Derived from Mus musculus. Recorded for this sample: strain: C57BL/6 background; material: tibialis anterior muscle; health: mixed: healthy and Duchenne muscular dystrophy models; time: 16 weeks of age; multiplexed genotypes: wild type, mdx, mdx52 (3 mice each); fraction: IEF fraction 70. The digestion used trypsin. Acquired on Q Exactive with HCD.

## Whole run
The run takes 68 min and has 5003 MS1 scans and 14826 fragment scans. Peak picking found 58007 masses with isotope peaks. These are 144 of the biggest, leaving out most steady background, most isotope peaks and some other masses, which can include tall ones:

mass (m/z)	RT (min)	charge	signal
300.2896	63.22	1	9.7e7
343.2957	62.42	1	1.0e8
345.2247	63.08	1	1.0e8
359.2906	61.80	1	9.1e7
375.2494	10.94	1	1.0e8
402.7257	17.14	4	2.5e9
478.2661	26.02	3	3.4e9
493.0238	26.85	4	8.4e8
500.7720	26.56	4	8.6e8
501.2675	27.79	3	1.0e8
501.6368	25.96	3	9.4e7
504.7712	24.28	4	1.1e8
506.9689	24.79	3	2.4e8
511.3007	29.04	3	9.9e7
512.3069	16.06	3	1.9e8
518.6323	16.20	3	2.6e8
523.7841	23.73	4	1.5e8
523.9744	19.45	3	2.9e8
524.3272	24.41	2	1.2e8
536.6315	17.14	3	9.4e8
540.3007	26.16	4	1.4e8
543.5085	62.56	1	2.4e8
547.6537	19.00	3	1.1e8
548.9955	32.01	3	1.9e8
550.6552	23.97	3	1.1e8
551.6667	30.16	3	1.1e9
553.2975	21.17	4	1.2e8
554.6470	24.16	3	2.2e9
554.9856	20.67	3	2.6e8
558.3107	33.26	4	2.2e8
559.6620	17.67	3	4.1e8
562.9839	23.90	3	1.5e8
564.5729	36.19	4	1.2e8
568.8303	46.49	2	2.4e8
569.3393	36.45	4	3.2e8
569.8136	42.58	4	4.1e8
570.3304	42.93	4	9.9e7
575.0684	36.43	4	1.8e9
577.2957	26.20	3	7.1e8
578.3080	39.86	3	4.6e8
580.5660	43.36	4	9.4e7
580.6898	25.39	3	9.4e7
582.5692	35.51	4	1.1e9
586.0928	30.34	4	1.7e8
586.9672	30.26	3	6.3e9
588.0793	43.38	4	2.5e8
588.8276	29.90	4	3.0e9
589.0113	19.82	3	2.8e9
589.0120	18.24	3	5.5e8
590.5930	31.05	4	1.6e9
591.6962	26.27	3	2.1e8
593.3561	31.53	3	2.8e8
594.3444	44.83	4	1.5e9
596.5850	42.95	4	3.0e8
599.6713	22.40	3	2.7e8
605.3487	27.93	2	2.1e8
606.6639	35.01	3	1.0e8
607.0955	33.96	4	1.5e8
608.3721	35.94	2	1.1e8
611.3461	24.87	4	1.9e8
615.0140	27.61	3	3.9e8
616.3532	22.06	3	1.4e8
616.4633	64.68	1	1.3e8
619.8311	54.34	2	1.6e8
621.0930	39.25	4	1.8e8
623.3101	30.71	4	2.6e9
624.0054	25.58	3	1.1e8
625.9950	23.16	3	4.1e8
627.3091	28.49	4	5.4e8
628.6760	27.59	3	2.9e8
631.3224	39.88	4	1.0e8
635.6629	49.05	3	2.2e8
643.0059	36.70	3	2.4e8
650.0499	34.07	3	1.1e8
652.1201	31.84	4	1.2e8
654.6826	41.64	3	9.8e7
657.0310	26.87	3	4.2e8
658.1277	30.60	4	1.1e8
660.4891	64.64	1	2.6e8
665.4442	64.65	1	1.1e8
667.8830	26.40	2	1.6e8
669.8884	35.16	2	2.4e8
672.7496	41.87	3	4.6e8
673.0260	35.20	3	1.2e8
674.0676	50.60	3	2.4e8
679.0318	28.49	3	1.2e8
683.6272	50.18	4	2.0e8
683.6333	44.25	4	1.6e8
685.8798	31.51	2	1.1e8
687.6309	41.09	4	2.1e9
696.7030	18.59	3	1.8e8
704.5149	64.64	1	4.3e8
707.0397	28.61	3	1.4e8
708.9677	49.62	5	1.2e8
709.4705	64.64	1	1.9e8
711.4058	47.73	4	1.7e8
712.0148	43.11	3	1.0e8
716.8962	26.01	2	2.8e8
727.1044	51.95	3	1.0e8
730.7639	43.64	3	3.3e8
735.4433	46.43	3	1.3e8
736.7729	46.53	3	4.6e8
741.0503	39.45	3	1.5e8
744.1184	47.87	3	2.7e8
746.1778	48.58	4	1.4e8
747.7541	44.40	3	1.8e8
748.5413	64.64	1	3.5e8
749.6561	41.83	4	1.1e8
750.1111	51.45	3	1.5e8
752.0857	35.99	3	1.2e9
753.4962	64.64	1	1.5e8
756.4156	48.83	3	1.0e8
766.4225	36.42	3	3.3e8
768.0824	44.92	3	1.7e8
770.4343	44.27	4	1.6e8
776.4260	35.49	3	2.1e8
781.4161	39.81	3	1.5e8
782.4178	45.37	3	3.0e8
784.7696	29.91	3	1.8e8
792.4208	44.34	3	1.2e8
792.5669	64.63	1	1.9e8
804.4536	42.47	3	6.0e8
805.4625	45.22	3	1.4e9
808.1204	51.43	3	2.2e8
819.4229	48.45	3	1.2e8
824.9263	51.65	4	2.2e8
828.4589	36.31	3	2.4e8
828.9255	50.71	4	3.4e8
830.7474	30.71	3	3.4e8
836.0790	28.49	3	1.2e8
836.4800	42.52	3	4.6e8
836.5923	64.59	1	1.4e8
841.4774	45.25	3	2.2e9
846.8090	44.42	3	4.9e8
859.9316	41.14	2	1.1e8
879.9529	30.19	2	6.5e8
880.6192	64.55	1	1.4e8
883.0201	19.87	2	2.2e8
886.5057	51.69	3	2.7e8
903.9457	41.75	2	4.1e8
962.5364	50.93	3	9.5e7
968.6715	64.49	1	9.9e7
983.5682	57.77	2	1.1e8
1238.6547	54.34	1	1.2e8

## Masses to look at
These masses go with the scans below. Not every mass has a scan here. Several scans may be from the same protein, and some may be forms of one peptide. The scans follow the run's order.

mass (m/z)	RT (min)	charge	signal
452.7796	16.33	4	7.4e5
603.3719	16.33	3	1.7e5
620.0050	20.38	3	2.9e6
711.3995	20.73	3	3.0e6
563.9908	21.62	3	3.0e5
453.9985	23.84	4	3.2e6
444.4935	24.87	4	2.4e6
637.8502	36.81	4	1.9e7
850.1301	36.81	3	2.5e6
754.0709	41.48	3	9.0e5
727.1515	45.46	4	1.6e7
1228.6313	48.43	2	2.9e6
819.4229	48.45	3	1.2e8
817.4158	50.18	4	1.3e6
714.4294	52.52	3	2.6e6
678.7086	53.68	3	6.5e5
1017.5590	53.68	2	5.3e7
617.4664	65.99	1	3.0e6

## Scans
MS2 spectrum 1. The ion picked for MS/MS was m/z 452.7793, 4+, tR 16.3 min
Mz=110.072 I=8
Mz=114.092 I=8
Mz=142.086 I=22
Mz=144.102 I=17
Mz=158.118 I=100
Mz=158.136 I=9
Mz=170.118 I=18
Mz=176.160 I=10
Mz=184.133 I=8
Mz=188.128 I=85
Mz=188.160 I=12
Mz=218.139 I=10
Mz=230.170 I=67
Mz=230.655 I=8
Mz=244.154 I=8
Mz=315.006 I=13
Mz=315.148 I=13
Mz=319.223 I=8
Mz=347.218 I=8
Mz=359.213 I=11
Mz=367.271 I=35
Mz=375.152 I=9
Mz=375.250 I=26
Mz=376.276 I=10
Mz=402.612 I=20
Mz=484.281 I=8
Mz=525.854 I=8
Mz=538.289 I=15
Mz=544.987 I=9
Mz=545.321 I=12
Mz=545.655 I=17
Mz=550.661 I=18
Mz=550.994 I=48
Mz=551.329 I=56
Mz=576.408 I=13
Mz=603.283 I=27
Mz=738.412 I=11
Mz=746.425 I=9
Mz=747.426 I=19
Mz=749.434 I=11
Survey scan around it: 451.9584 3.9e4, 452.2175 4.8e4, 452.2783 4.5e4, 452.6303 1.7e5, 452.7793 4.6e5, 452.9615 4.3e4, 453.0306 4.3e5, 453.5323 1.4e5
Proposed peptides:
1) [TMT6plex]-EEDK[TMT6plex]DK[TMT6plex]K[TMT6plex] - 90%
Fragment ions: whole tag at 230.17; b1+ at 359.21; y2++ at 367.27; y1+ at 376.28; y4+++ at 402.61; b5++ at 538.29; b3+ at 603.28

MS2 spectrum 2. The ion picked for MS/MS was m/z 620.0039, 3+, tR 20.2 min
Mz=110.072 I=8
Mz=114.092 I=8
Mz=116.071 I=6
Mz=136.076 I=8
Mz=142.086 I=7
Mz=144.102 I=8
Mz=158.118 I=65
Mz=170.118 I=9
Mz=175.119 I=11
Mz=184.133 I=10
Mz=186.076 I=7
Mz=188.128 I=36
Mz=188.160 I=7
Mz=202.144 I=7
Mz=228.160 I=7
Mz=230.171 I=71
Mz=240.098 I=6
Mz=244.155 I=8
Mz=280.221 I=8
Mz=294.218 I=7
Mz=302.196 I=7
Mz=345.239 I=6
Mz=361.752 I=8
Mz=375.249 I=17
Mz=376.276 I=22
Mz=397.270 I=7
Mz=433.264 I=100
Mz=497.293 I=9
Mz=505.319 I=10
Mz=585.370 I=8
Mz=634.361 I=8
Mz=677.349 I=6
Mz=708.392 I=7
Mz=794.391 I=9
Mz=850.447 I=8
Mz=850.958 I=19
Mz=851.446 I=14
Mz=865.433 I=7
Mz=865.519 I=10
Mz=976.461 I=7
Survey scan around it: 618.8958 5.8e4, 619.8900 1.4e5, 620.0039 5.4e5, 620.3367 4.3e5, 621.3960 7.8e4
Proposed peptides:
1) [TMT6plex]-K[TMT6plex]YDQAC[Carbamidomethyl]EEK[TMT6plex] - 99%
Fragment ions: Y immonium at 136.08; whole tag at 230.17; y2-H2O++ at 244.16; b1++ at 294.22; y1+ at 376.28; b3++ at 433.26; b4++ at 497.29; y2+ at 505.32; y3+ at 634.36; b7++ at 677.35; y4+ at 794.39; y5+ at 865.43; b3+ at 865.52; y6-NH3+ at 976.46

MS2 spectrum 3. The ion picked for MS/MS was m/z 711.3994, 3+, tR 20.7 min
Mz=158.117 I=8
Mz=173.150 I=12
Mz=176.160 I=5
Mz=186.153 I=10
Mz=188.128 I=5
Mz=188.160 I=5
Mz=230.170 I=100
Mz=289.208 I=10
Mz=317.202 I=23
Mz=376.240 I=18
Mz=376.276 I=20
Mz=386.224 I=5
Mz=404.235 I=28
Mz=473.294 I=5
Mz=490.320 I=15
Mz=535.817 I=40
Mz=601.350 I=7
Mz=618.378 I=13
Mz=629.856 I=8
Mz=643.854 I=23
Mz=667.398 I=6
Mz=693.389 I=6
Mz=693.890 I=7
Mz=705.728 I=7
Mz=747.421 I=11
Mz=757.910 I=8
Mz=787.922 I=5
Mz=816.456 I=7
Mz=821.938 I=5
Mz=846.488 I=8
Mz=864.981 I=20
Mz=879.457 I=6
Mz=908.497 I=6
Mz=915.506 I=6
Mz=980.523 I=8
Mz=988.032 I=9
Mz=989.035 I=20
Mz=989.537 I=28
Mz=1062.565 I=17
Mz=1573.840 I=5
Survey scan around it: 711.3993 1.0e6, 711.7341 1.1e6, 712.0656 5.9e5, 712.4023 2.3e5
Proposed peptides:
1) [TMT6plex]-SSPPK[TMT6plex]DSEVEQNK[TMT6plex] - 99%
Fragment ions: whole tag at 230.17; a1+ at 289.21; b1+ at 317.20; a2+ at 376.24; y1+ at 376.28; b2-H2O+ at 386.22; b2+ at 404.24; a3+ at 473.29; y2+ at 490.32; b6++ at 535.82; y3-NH3+ at 601.35; y3+ at 618.38; b8++ at 643.85; internal PPK[TMT6plex]D at 667.40; b9++ at 693.39; b9++ 13C at 693.89; precursor-NH3+++ at 705.73; y4+ at 747.42; b10++ at 757.91; y10++ at 816.46; b11++ at 821.94; y5+ at 846.49; y11++ at 864.98; y12++ at 908.50; y7+ at 1062.57

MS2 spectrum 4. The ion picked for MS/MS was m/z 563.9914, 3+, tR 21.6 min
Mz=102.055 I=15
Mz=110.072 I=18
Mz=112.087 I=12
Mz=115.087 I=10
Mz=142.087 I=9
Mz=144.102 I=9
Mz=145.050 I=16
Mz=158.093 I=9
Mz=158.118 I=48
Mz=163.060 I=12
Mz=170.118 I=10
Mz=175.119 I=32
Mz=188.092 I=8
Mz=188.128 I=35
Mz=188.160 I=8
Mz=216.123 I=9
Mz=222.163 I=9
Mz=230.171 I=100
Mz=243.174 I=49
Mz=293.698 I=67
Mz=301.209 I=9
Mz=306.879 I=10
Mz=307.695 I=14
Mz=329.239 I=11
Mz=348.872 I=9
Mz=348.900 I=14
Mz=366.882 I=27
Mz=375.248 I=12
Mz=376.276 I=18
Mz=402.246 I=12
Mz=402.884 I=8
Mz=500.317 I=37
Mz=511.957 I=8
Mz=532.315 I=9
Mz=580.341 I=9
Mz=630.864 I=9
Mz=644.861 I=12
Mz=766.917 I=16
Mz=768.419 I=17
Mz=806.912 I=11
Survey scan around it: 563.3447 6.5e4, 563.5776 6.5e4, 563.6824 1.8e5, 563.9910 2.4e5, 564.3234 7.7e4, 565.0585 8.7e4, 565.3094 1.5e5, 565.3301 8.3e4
Proposed peptides:
1) [TMT6plex]-AVK[TMT6plex]EGESELNR - 90%
Fragment ions: E immonium at 102.06; R-NH3 immonium at 112.09; y1-NH3+ at 158.09; y1+ at 175.12; whole tag at 230.17; b1+ at 301.21; y3+ at 402.25; b7++ at 580.34; b8++ at 644.86

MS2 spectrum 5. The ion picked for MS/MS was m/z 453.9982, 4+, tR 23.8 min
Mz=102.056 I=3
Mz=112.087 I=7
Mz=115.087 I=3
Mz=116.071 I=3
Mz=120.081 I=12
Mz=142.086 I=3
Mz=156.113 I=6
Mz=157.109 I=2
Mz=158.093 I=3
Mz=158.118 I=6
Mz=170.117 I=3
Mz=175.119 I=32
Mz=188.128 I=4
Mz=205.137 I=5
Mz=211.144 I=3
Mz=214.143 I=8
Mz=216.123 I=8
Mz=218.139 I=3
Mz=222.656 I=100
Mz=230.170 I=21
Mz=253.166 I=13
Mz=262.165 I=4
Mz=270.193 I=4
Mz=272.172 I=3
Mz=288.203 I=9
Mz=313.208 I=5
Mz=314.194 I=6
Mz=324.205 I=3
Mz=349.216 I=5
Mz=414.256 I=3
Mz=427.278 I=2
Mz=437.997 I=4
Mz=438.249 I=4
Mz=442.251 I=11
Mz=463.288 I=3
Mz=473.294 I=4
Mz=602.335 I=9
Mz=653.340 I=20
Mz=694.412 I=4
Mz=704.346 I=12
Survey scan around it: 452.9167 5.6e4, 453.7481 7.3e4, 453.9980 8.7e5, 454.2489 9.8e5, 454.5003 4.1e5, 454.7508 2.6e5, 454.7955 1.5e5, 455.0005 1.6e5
Proposed peptides:
1) [TMT6plex]-M[Oxidation]EFDEK[TMT6plex]DLRR - 90%
Fragment ions: E immonium at 102.06; R-NH3 immonium at 112.09; F immonium at 120.08; y1-H2O+ at 157.11; y1-NH3+ at 158.09; y1+ at 175.12; y3-NH3++ at 214.14; y3++ at 222.66; whole tag at 230.17; internal LR at 270.19; y2-H2O+ at 313.21; y2-NH3+ at 314.19; y6+++ at 349.22; y3-NH3+ at 427.28; precursor-CH4SO++++ at 438.00; precursor-CH4SO++++ 13C at 438.25; b2-CH4SO+ at 442.25; internal K[TMT6plex]D at 473.29; internal DEK[TMT6plex] at 602.34; b4-CH4SO+ at 704.35

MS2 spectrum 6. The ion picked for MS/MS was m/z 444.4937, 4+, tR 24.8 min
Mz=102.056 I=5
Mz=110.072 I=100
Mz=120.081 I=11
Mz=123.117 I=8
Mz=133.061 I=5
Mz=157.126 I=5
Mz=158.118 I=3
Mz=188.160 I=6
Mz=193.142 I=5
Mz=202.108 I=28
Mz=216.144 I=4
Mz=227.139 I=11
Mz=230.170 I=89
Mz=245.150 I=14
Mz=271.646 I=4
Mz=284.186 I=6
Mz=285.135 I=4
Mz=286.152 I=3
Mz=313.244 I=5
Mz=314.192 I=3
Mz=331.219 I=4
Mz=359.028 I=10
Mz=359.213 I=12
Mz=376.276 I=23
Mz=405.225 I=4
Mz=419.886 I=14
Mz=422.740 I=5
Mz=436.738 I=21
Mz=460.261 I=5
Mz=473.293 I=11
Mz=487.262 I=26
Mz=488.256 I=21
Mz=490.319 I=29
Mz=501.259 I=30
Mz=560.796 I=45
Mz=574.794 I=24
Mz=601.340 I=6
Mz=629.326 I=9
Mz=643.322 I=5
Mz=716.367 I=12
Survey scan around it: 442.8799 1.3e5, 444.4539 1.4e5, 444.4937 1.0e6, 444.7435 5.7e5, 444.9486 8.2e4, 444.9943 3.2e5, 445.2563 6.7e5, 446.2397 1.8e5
Proposed peptides:
1) [TMT6plex]-EEIDREFHNK[TMT6plex] - 99%
Fragment ions: E immonium at 102.06; H immonium at 110.07; F immonium at 120.08; whole tag at 230.17; internal FH at 285.14; internal RE at 286.15; y3++ at 314.19; a1+ at 331.22; b1+ at 359.21; y1+ at 376.28; b5++ at 436.74; a2+ at 460.26; y2-NH3+ at 473.29; b2+ at 488.26; y2+ at 490.32; b6++ at 501.26; b7++ at 574.79; b3+ at 601.34; b8++ at 643.32; b4+ at 716.37

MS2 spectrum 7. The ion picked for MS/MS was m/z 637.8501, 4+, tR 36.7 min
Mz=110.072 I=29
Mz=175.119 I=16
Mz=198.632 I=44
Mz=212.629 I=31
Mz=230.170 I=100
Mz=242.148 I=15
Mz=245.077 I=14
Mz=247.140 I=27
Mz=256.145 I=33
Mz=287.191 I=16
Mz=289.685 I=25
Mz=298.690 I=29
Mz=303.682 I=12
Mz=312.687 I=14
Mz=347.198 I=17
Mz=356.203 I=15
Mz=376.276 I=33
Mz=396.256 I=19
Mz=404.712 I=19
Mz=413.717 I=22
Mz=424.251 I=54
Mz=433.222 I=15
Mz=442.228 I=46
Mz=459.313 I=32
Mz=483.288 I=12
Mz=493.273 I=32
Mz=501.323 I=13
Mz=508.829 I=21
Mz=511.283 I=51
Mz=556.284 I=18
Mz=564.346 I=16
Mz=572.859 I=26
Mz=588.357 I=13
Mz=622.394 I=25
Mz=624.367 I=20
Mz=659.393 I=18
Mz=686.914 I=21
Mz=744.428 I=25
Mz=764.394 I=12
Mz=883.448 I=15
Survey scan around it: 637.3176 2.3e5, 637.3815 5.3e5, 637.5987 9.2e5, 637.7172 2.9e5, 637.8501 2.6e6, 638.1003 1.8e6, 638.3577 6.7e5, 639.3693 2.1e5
Proposed peptides:
1) [TMT6plex]-GHSLSDGLDEVQK[TMT6plex]AEM[Oxidation]K[TMT6plex] as its M+1 isotope - 99%
Fragment ions: H immonium at 110.07; b2++ at 212.63; whole tag at 230.17; internal DE at 245.08; b3-H2O++ at 247.14; b3++ at 256.15; b1+ at 287.19; b4-H2O++ at 303.68; b4++ at 312.69; b5-H2O++ at 347.20; b5++ at 356.20; y1+ at 376.28; a2+ at 396.26; b6-H2O++ at 404.71; b6++ at 413.72; b2+ at 424.25; b7-H2O++ at 433.22; b7++ at 442.23; y2-CH4SO+ at 459.31; a3+ at 483.29; b3-H2O+ at 493.27; b3+ at 511.28; b9++ at 556.28; y3-CH4SO+ at 588.36; b4+ at 624.37; y4-CH4SO+ at 659.39; b7+ at 883.45

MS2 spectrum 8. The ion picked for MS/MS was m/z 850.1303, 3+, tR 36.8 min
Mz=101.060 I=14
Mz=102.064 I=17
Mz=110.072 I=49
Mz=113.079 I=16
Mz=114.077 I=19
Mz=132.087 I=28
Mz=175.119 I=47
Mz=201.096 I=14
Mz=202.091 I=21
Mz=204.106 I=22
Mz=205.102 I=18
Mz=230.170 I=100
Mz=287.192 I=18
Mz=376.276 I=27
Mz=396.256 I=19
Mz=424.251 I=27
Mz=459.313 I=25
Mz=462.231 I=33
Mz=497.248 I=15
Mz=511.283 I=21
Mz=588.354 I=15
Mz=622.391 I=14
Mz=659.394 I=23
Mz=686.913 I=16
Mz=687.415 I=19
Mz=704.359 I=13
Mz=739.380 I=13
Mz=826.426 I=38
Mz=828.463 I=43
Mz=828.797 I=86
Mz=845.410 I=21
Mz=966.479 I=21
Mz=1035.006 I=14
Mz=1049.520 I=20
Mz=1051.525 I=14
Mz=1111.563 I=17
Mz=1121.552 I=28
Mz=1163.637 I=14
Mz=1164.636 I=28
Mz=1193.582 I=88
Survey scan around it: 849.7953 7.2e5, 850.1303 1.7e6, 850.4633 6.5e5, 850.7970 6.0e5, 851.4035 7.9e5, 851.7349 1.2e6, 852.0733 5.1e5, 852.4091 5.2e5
Proposed peptides:
1) [TMT6plex]-GHSLSDGLDEVQK[TMT6plex]AEM[Oxidation]K[TMT6plex] as its M+1 isotope - 80%
Fragment ions: H immonium at 110.07; whole tag at 230.17; b1+ at 287.19; y1+ at 376.28; a2+ at 396.26; b2+ at 424.25; y2-CH4SO+ at 459.31; b3+ at 511.28; y3-CH4SO+ at 588.35; y4-CH4SO+ at 659.39; b6+ at 826.43; precursor-CH4SO+++ at 828.46; precursor-CH4SO+++ 13C at 828.80; b9+ at 1111.56

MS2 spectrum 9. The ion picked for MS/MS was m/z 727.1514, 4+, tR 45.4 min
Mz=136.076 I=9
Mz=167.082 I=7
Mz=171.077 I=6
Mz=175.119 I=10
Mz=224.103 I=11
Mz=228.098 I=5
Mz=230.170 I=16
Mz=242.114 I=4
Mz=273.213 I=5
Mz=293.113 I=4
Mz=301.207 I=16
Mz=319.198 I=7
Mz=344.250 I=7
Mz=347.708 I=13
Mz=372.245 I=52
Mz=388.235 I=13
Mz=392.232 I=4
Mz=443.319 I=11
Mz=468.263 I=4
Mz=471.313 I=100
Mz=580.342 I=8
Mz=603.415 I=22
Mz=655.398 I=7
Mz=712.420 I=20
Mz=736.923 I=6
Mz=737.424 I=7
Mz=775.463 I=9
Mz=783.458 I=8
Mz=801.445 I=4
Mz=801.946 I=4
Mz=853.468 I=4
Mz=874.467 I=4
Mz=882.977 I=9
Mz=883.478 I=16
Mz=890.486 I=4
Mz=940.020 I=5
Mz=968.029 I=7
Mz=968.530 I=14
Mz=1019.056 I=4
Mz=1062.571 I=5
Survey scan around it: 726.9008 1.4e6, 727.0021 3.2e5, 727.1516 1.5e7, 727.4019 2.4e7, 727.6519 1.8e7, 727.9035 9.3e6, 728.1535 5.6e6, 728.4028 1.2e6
Proposed peptides:
1) [TMT6plex]-AAVPSGASTGIYEALELRDGDK[TMT6plex]AR - 99%
Fragment ions: Y immonium at 136.08; y1+ at 175.12; internal PSG-H2O at 224.10; whole tag at 230.17; internal PSG at 242.11; a1+ at 273.21; internal YE at 293.11; b1+ at 301.21; a2+ at 344.25; b2+ at 372.25; y5++ at 388.24; a3+ at 443.32; b3+ at 471.31; y8++ at 580.34; y3+ at 603.42; b5+ at 655.40; b6+ at 712.42; y11++ at 736.92; y11++ 13C at 737.42; y5+ at 775.46; b7+ at 783.46; y12++ at 801.45; y12++ 13C at 801.95; y13-NH3++ at 874.47; y13++ at 882.98; y13++ 13C at 883.48; y6+ at 890.49; y15++ at 968.03; y15++ 13C at 968.53

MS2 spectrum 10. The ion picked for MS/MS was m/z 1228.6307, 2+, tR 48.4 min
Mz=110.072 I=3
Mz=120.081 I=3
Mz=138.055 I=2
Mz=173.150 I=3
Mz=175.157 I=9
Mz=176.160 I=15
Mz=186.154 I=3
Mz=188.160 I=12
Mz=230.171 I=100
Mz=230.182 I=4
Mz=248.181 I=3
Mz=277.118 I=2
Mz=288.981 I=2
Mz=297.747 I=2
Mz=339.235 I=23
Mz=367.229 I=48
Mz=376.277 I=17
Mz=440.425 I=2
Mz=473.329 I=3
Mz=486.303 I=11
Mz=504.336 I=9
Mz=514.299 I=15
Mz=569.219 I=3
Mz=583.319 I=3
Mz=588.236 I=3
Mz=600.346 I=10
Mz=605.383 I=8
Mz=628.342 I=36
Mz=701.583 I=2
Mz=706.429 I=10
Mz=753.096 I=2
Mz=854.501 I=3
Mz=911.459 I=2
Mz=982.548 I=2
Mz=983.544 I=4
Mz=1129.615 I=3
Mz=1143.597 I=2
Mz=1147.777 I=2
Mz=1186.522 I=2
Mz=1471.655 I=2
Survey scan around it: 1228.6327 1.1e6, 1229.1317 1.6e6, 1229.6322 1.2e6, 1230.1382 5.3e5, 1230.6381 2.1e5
Proposed peptides:
1) [TMT6plex]-HFNPGESSEIFEFTTQK[TMT6plex] - 99%
Fragment ions: H immonium at 110.07; F immonium at 120.08; whole tag at 230.17; internal FE at 277.12; a1+ at 339.24; b1+ at 367.23; y1+ at 376.28; a2+ at 486.30; y2+ at 504.34; b2+ at 514.30; a3+ at 600.35; y3+ at 605.38; b3+ at 628.34; y4+ at 706.43; b6+ at 911.46; y6+ at 982.55; y7+ at 1129.62

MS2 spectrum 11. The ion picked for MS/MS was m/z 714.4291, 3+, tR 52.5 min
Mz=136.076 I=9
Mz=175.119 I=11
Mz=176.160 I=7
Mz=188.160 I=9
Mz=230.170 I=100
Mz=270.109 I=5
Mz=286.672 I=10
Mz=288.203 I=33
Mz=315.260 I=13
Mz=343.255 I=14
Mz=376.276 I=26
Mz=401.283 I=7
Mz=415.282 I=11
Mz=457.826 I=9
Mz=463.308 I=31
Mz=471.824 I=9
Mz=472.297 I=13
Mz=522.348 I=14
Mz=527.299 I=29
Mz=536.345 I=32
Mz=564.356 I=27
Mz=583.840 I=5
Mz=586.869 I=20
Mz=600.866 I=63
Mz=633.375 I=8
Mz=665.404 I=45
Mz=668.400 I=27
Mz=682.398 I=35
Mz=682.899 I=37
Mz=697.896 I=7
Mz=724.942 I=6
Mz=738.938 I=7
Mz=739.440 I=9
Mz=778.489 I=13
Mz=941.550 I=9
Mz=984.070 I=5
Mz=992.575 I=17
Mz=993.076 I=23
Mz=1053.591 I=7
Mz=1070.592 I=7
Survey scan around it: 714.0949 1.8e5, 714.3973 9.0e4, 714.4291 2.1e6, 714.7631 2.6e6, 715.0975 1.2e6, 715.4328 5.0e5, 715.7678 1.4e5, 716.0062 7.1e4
Proposed peptides:
1) [TMT6plex]-IEK[TMT6plex]LEEYITTSK[TMT6plex] - 99%
Fragment ions: Y immonium at 136.08; whole tag at 230.17; a1+ at 315.26; b1+ at 343.26; y1+ at 376.28; b3++ at 415.28; y2+ at 463.31; b4++ at 471.82; b2+ at 472.30; b5++ at 536.35; y3+ at 564.36; b6++ at 600.87; y4+ at 665.40; b7++ at 682.40; b7++ 13C at 682.90; b8++ at 738.94; b8++ 13C at 739.44; y5+ at 778.49; y6+ at 941.55; y7+ at 1070.59

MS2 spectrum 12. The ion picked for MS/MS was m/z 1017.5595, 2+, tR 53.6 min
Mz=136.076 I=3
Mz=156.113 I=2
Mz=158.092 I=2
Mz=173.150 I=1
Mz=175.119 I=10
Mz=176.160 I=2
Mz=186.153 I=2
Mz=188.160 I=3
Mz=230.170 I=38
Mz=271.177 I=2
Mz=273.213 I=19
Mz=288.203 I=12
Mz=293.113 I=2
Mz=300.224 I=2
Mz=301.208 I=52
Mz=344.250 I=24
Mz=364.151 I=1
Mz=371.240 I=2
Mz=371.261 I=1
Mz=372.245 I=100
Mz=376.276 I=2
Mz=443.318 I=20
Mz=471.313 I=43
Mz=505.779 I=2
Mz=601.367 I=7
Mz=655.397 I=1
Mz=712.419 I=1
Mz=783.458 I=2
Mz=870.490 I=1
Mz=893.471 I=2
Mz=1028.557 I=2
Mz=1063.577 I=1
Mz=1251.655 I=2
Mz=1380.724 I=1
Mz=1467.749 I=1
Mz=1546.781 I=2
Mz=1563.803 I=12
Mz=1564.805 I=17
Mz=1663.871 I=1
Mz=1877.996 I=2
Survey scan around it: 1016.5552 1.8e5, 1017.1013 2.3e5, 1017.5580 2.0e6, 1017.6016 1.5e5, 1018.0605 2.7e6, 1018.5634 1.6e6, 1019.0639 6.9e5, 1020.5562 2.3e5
Relative to scan 9, the neutral mass is about 871.47 Da lighter. Shared peaks include that scan's b1+, b2+, b3+, b5+, b6+, b7+ and y1+.
Proposed peptides:
1) [TMT6plex]-AAVPSGASTGIYEALELR - 99%
Fragment ions: Y immonium at 136.08; y1-NH3+ at 158.09; y1+ at 175.12; whole tag at 230.17; y2-NH3+ at 271.18; a1+ at 273.21; y2+ at 288.20; internal YE at 293.11; b1+ at 301.21; a2+ at 344.25; internal YEA at 364.15; b2+ at 372.25; a3+ at 443.32; b3+ at 471.31; y5+ at 601.37; b5+ at 655.40; b6+ at 712.42; b7+ at 783.46; b8+ at 870.49; y7+ at 893.47; b10+ at 1028.56; y9+ at 1063.58; y11+ at 1251.66; y15-NH3+ at 1546.78; y15+ at 1563.80; y15+ 13C at 1564.81

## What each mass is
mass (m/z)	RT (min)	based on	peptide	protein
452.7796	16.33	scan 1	[TMT6plex]-EEDK[TMT6plex]DK[TMT6plex]K[TMT6plex]	Psmd2
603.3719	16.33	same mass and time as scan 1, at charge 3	[TMT6plex]-EEDK[TMT6plex]DK[TMT6plex]K[TMT6plex]	Psmd2
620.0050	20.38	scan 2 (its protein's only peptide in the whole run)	[TMT6plex]-K[TMT6plex]YDQAC[Carbamidomethyl]EEK[TMT6plex]	Uaca (rests on one peptide)
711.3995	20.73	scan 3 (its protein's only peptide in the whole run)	[TMT6plex]-SSPPK[TMT6plex]DSEVEQNK[TMT6plex]	Dtna (rests on one peptide)
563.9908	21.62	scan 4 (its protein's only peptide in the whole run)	[TMT6plex]-AVK[TMT6plex]EGESELNR	Ckap4 (rests on one peptide)
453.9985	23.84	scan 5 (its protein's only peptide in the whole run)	[TMT6plex]-M[Oxidation]EFDEK[TMT6plex]DLRR	Dnm2 (rests on one peptide)
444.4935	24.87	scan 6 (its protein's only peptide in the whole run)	[TMT6plex]-EEIDREFHNK[TMT6plex]	Lsm14a (rests on one peptide)
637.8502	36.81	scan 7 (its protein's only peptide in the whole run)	[TMT6plex]-GHSLSDGLDEVQK[TMT6plex]AEM[Oxidation]K[TMT6plex] as its M+1 isotope	Mtx2 (rests on one peptide)
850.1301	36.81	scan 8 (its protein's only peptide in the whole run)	[TMT6plex]-GHSLSDGLDEVQK[TMT6plex]AEM[Oxidation]K[TMT6plex] as its M+1 isotope (uncertain)	Mtx2, if the peptide is right (rests on one peptide)
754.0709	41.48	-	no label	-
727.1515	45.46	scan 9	[TMT6plex]-AAVPSGASTGIYEALELRDGDK[TMT6plex]AR	Eno3
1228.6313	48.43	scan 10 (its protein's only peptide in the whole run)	[TMT6plex]-HFNPGESSEIFEFTTQK[TMT6plex]	Cacng1 (rests on one peptide)
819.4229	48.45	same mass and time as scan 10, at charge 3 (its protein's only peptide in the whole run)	[TMT6plex]-HFNPGESSEIFEFTTQK[TMT6plex]	Cacng1 (rests on one peptide)
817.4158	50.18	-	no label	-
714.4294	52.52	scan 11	[TMT6plex]-IEK[TMT6plex]LEEYITTSK[TMT6plex]	Smc1a
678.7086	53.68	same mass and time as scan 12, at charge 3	[TMT6plex]-AAVPSGASTGIYEALELR	Eno3 (or a close relative)
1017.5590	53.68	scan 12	[TMT6plex]-AAVPSGASTGIYEALELR	Eno3 (or a close relative)
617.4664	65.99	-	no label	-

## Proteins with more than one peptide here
- Scans 9 and 12: 2 peptides of Beta-enolase (Eno3, P21550). These scans cover residues 33-56 of its 434 residues. 1 of the peptides could also come from a close relative.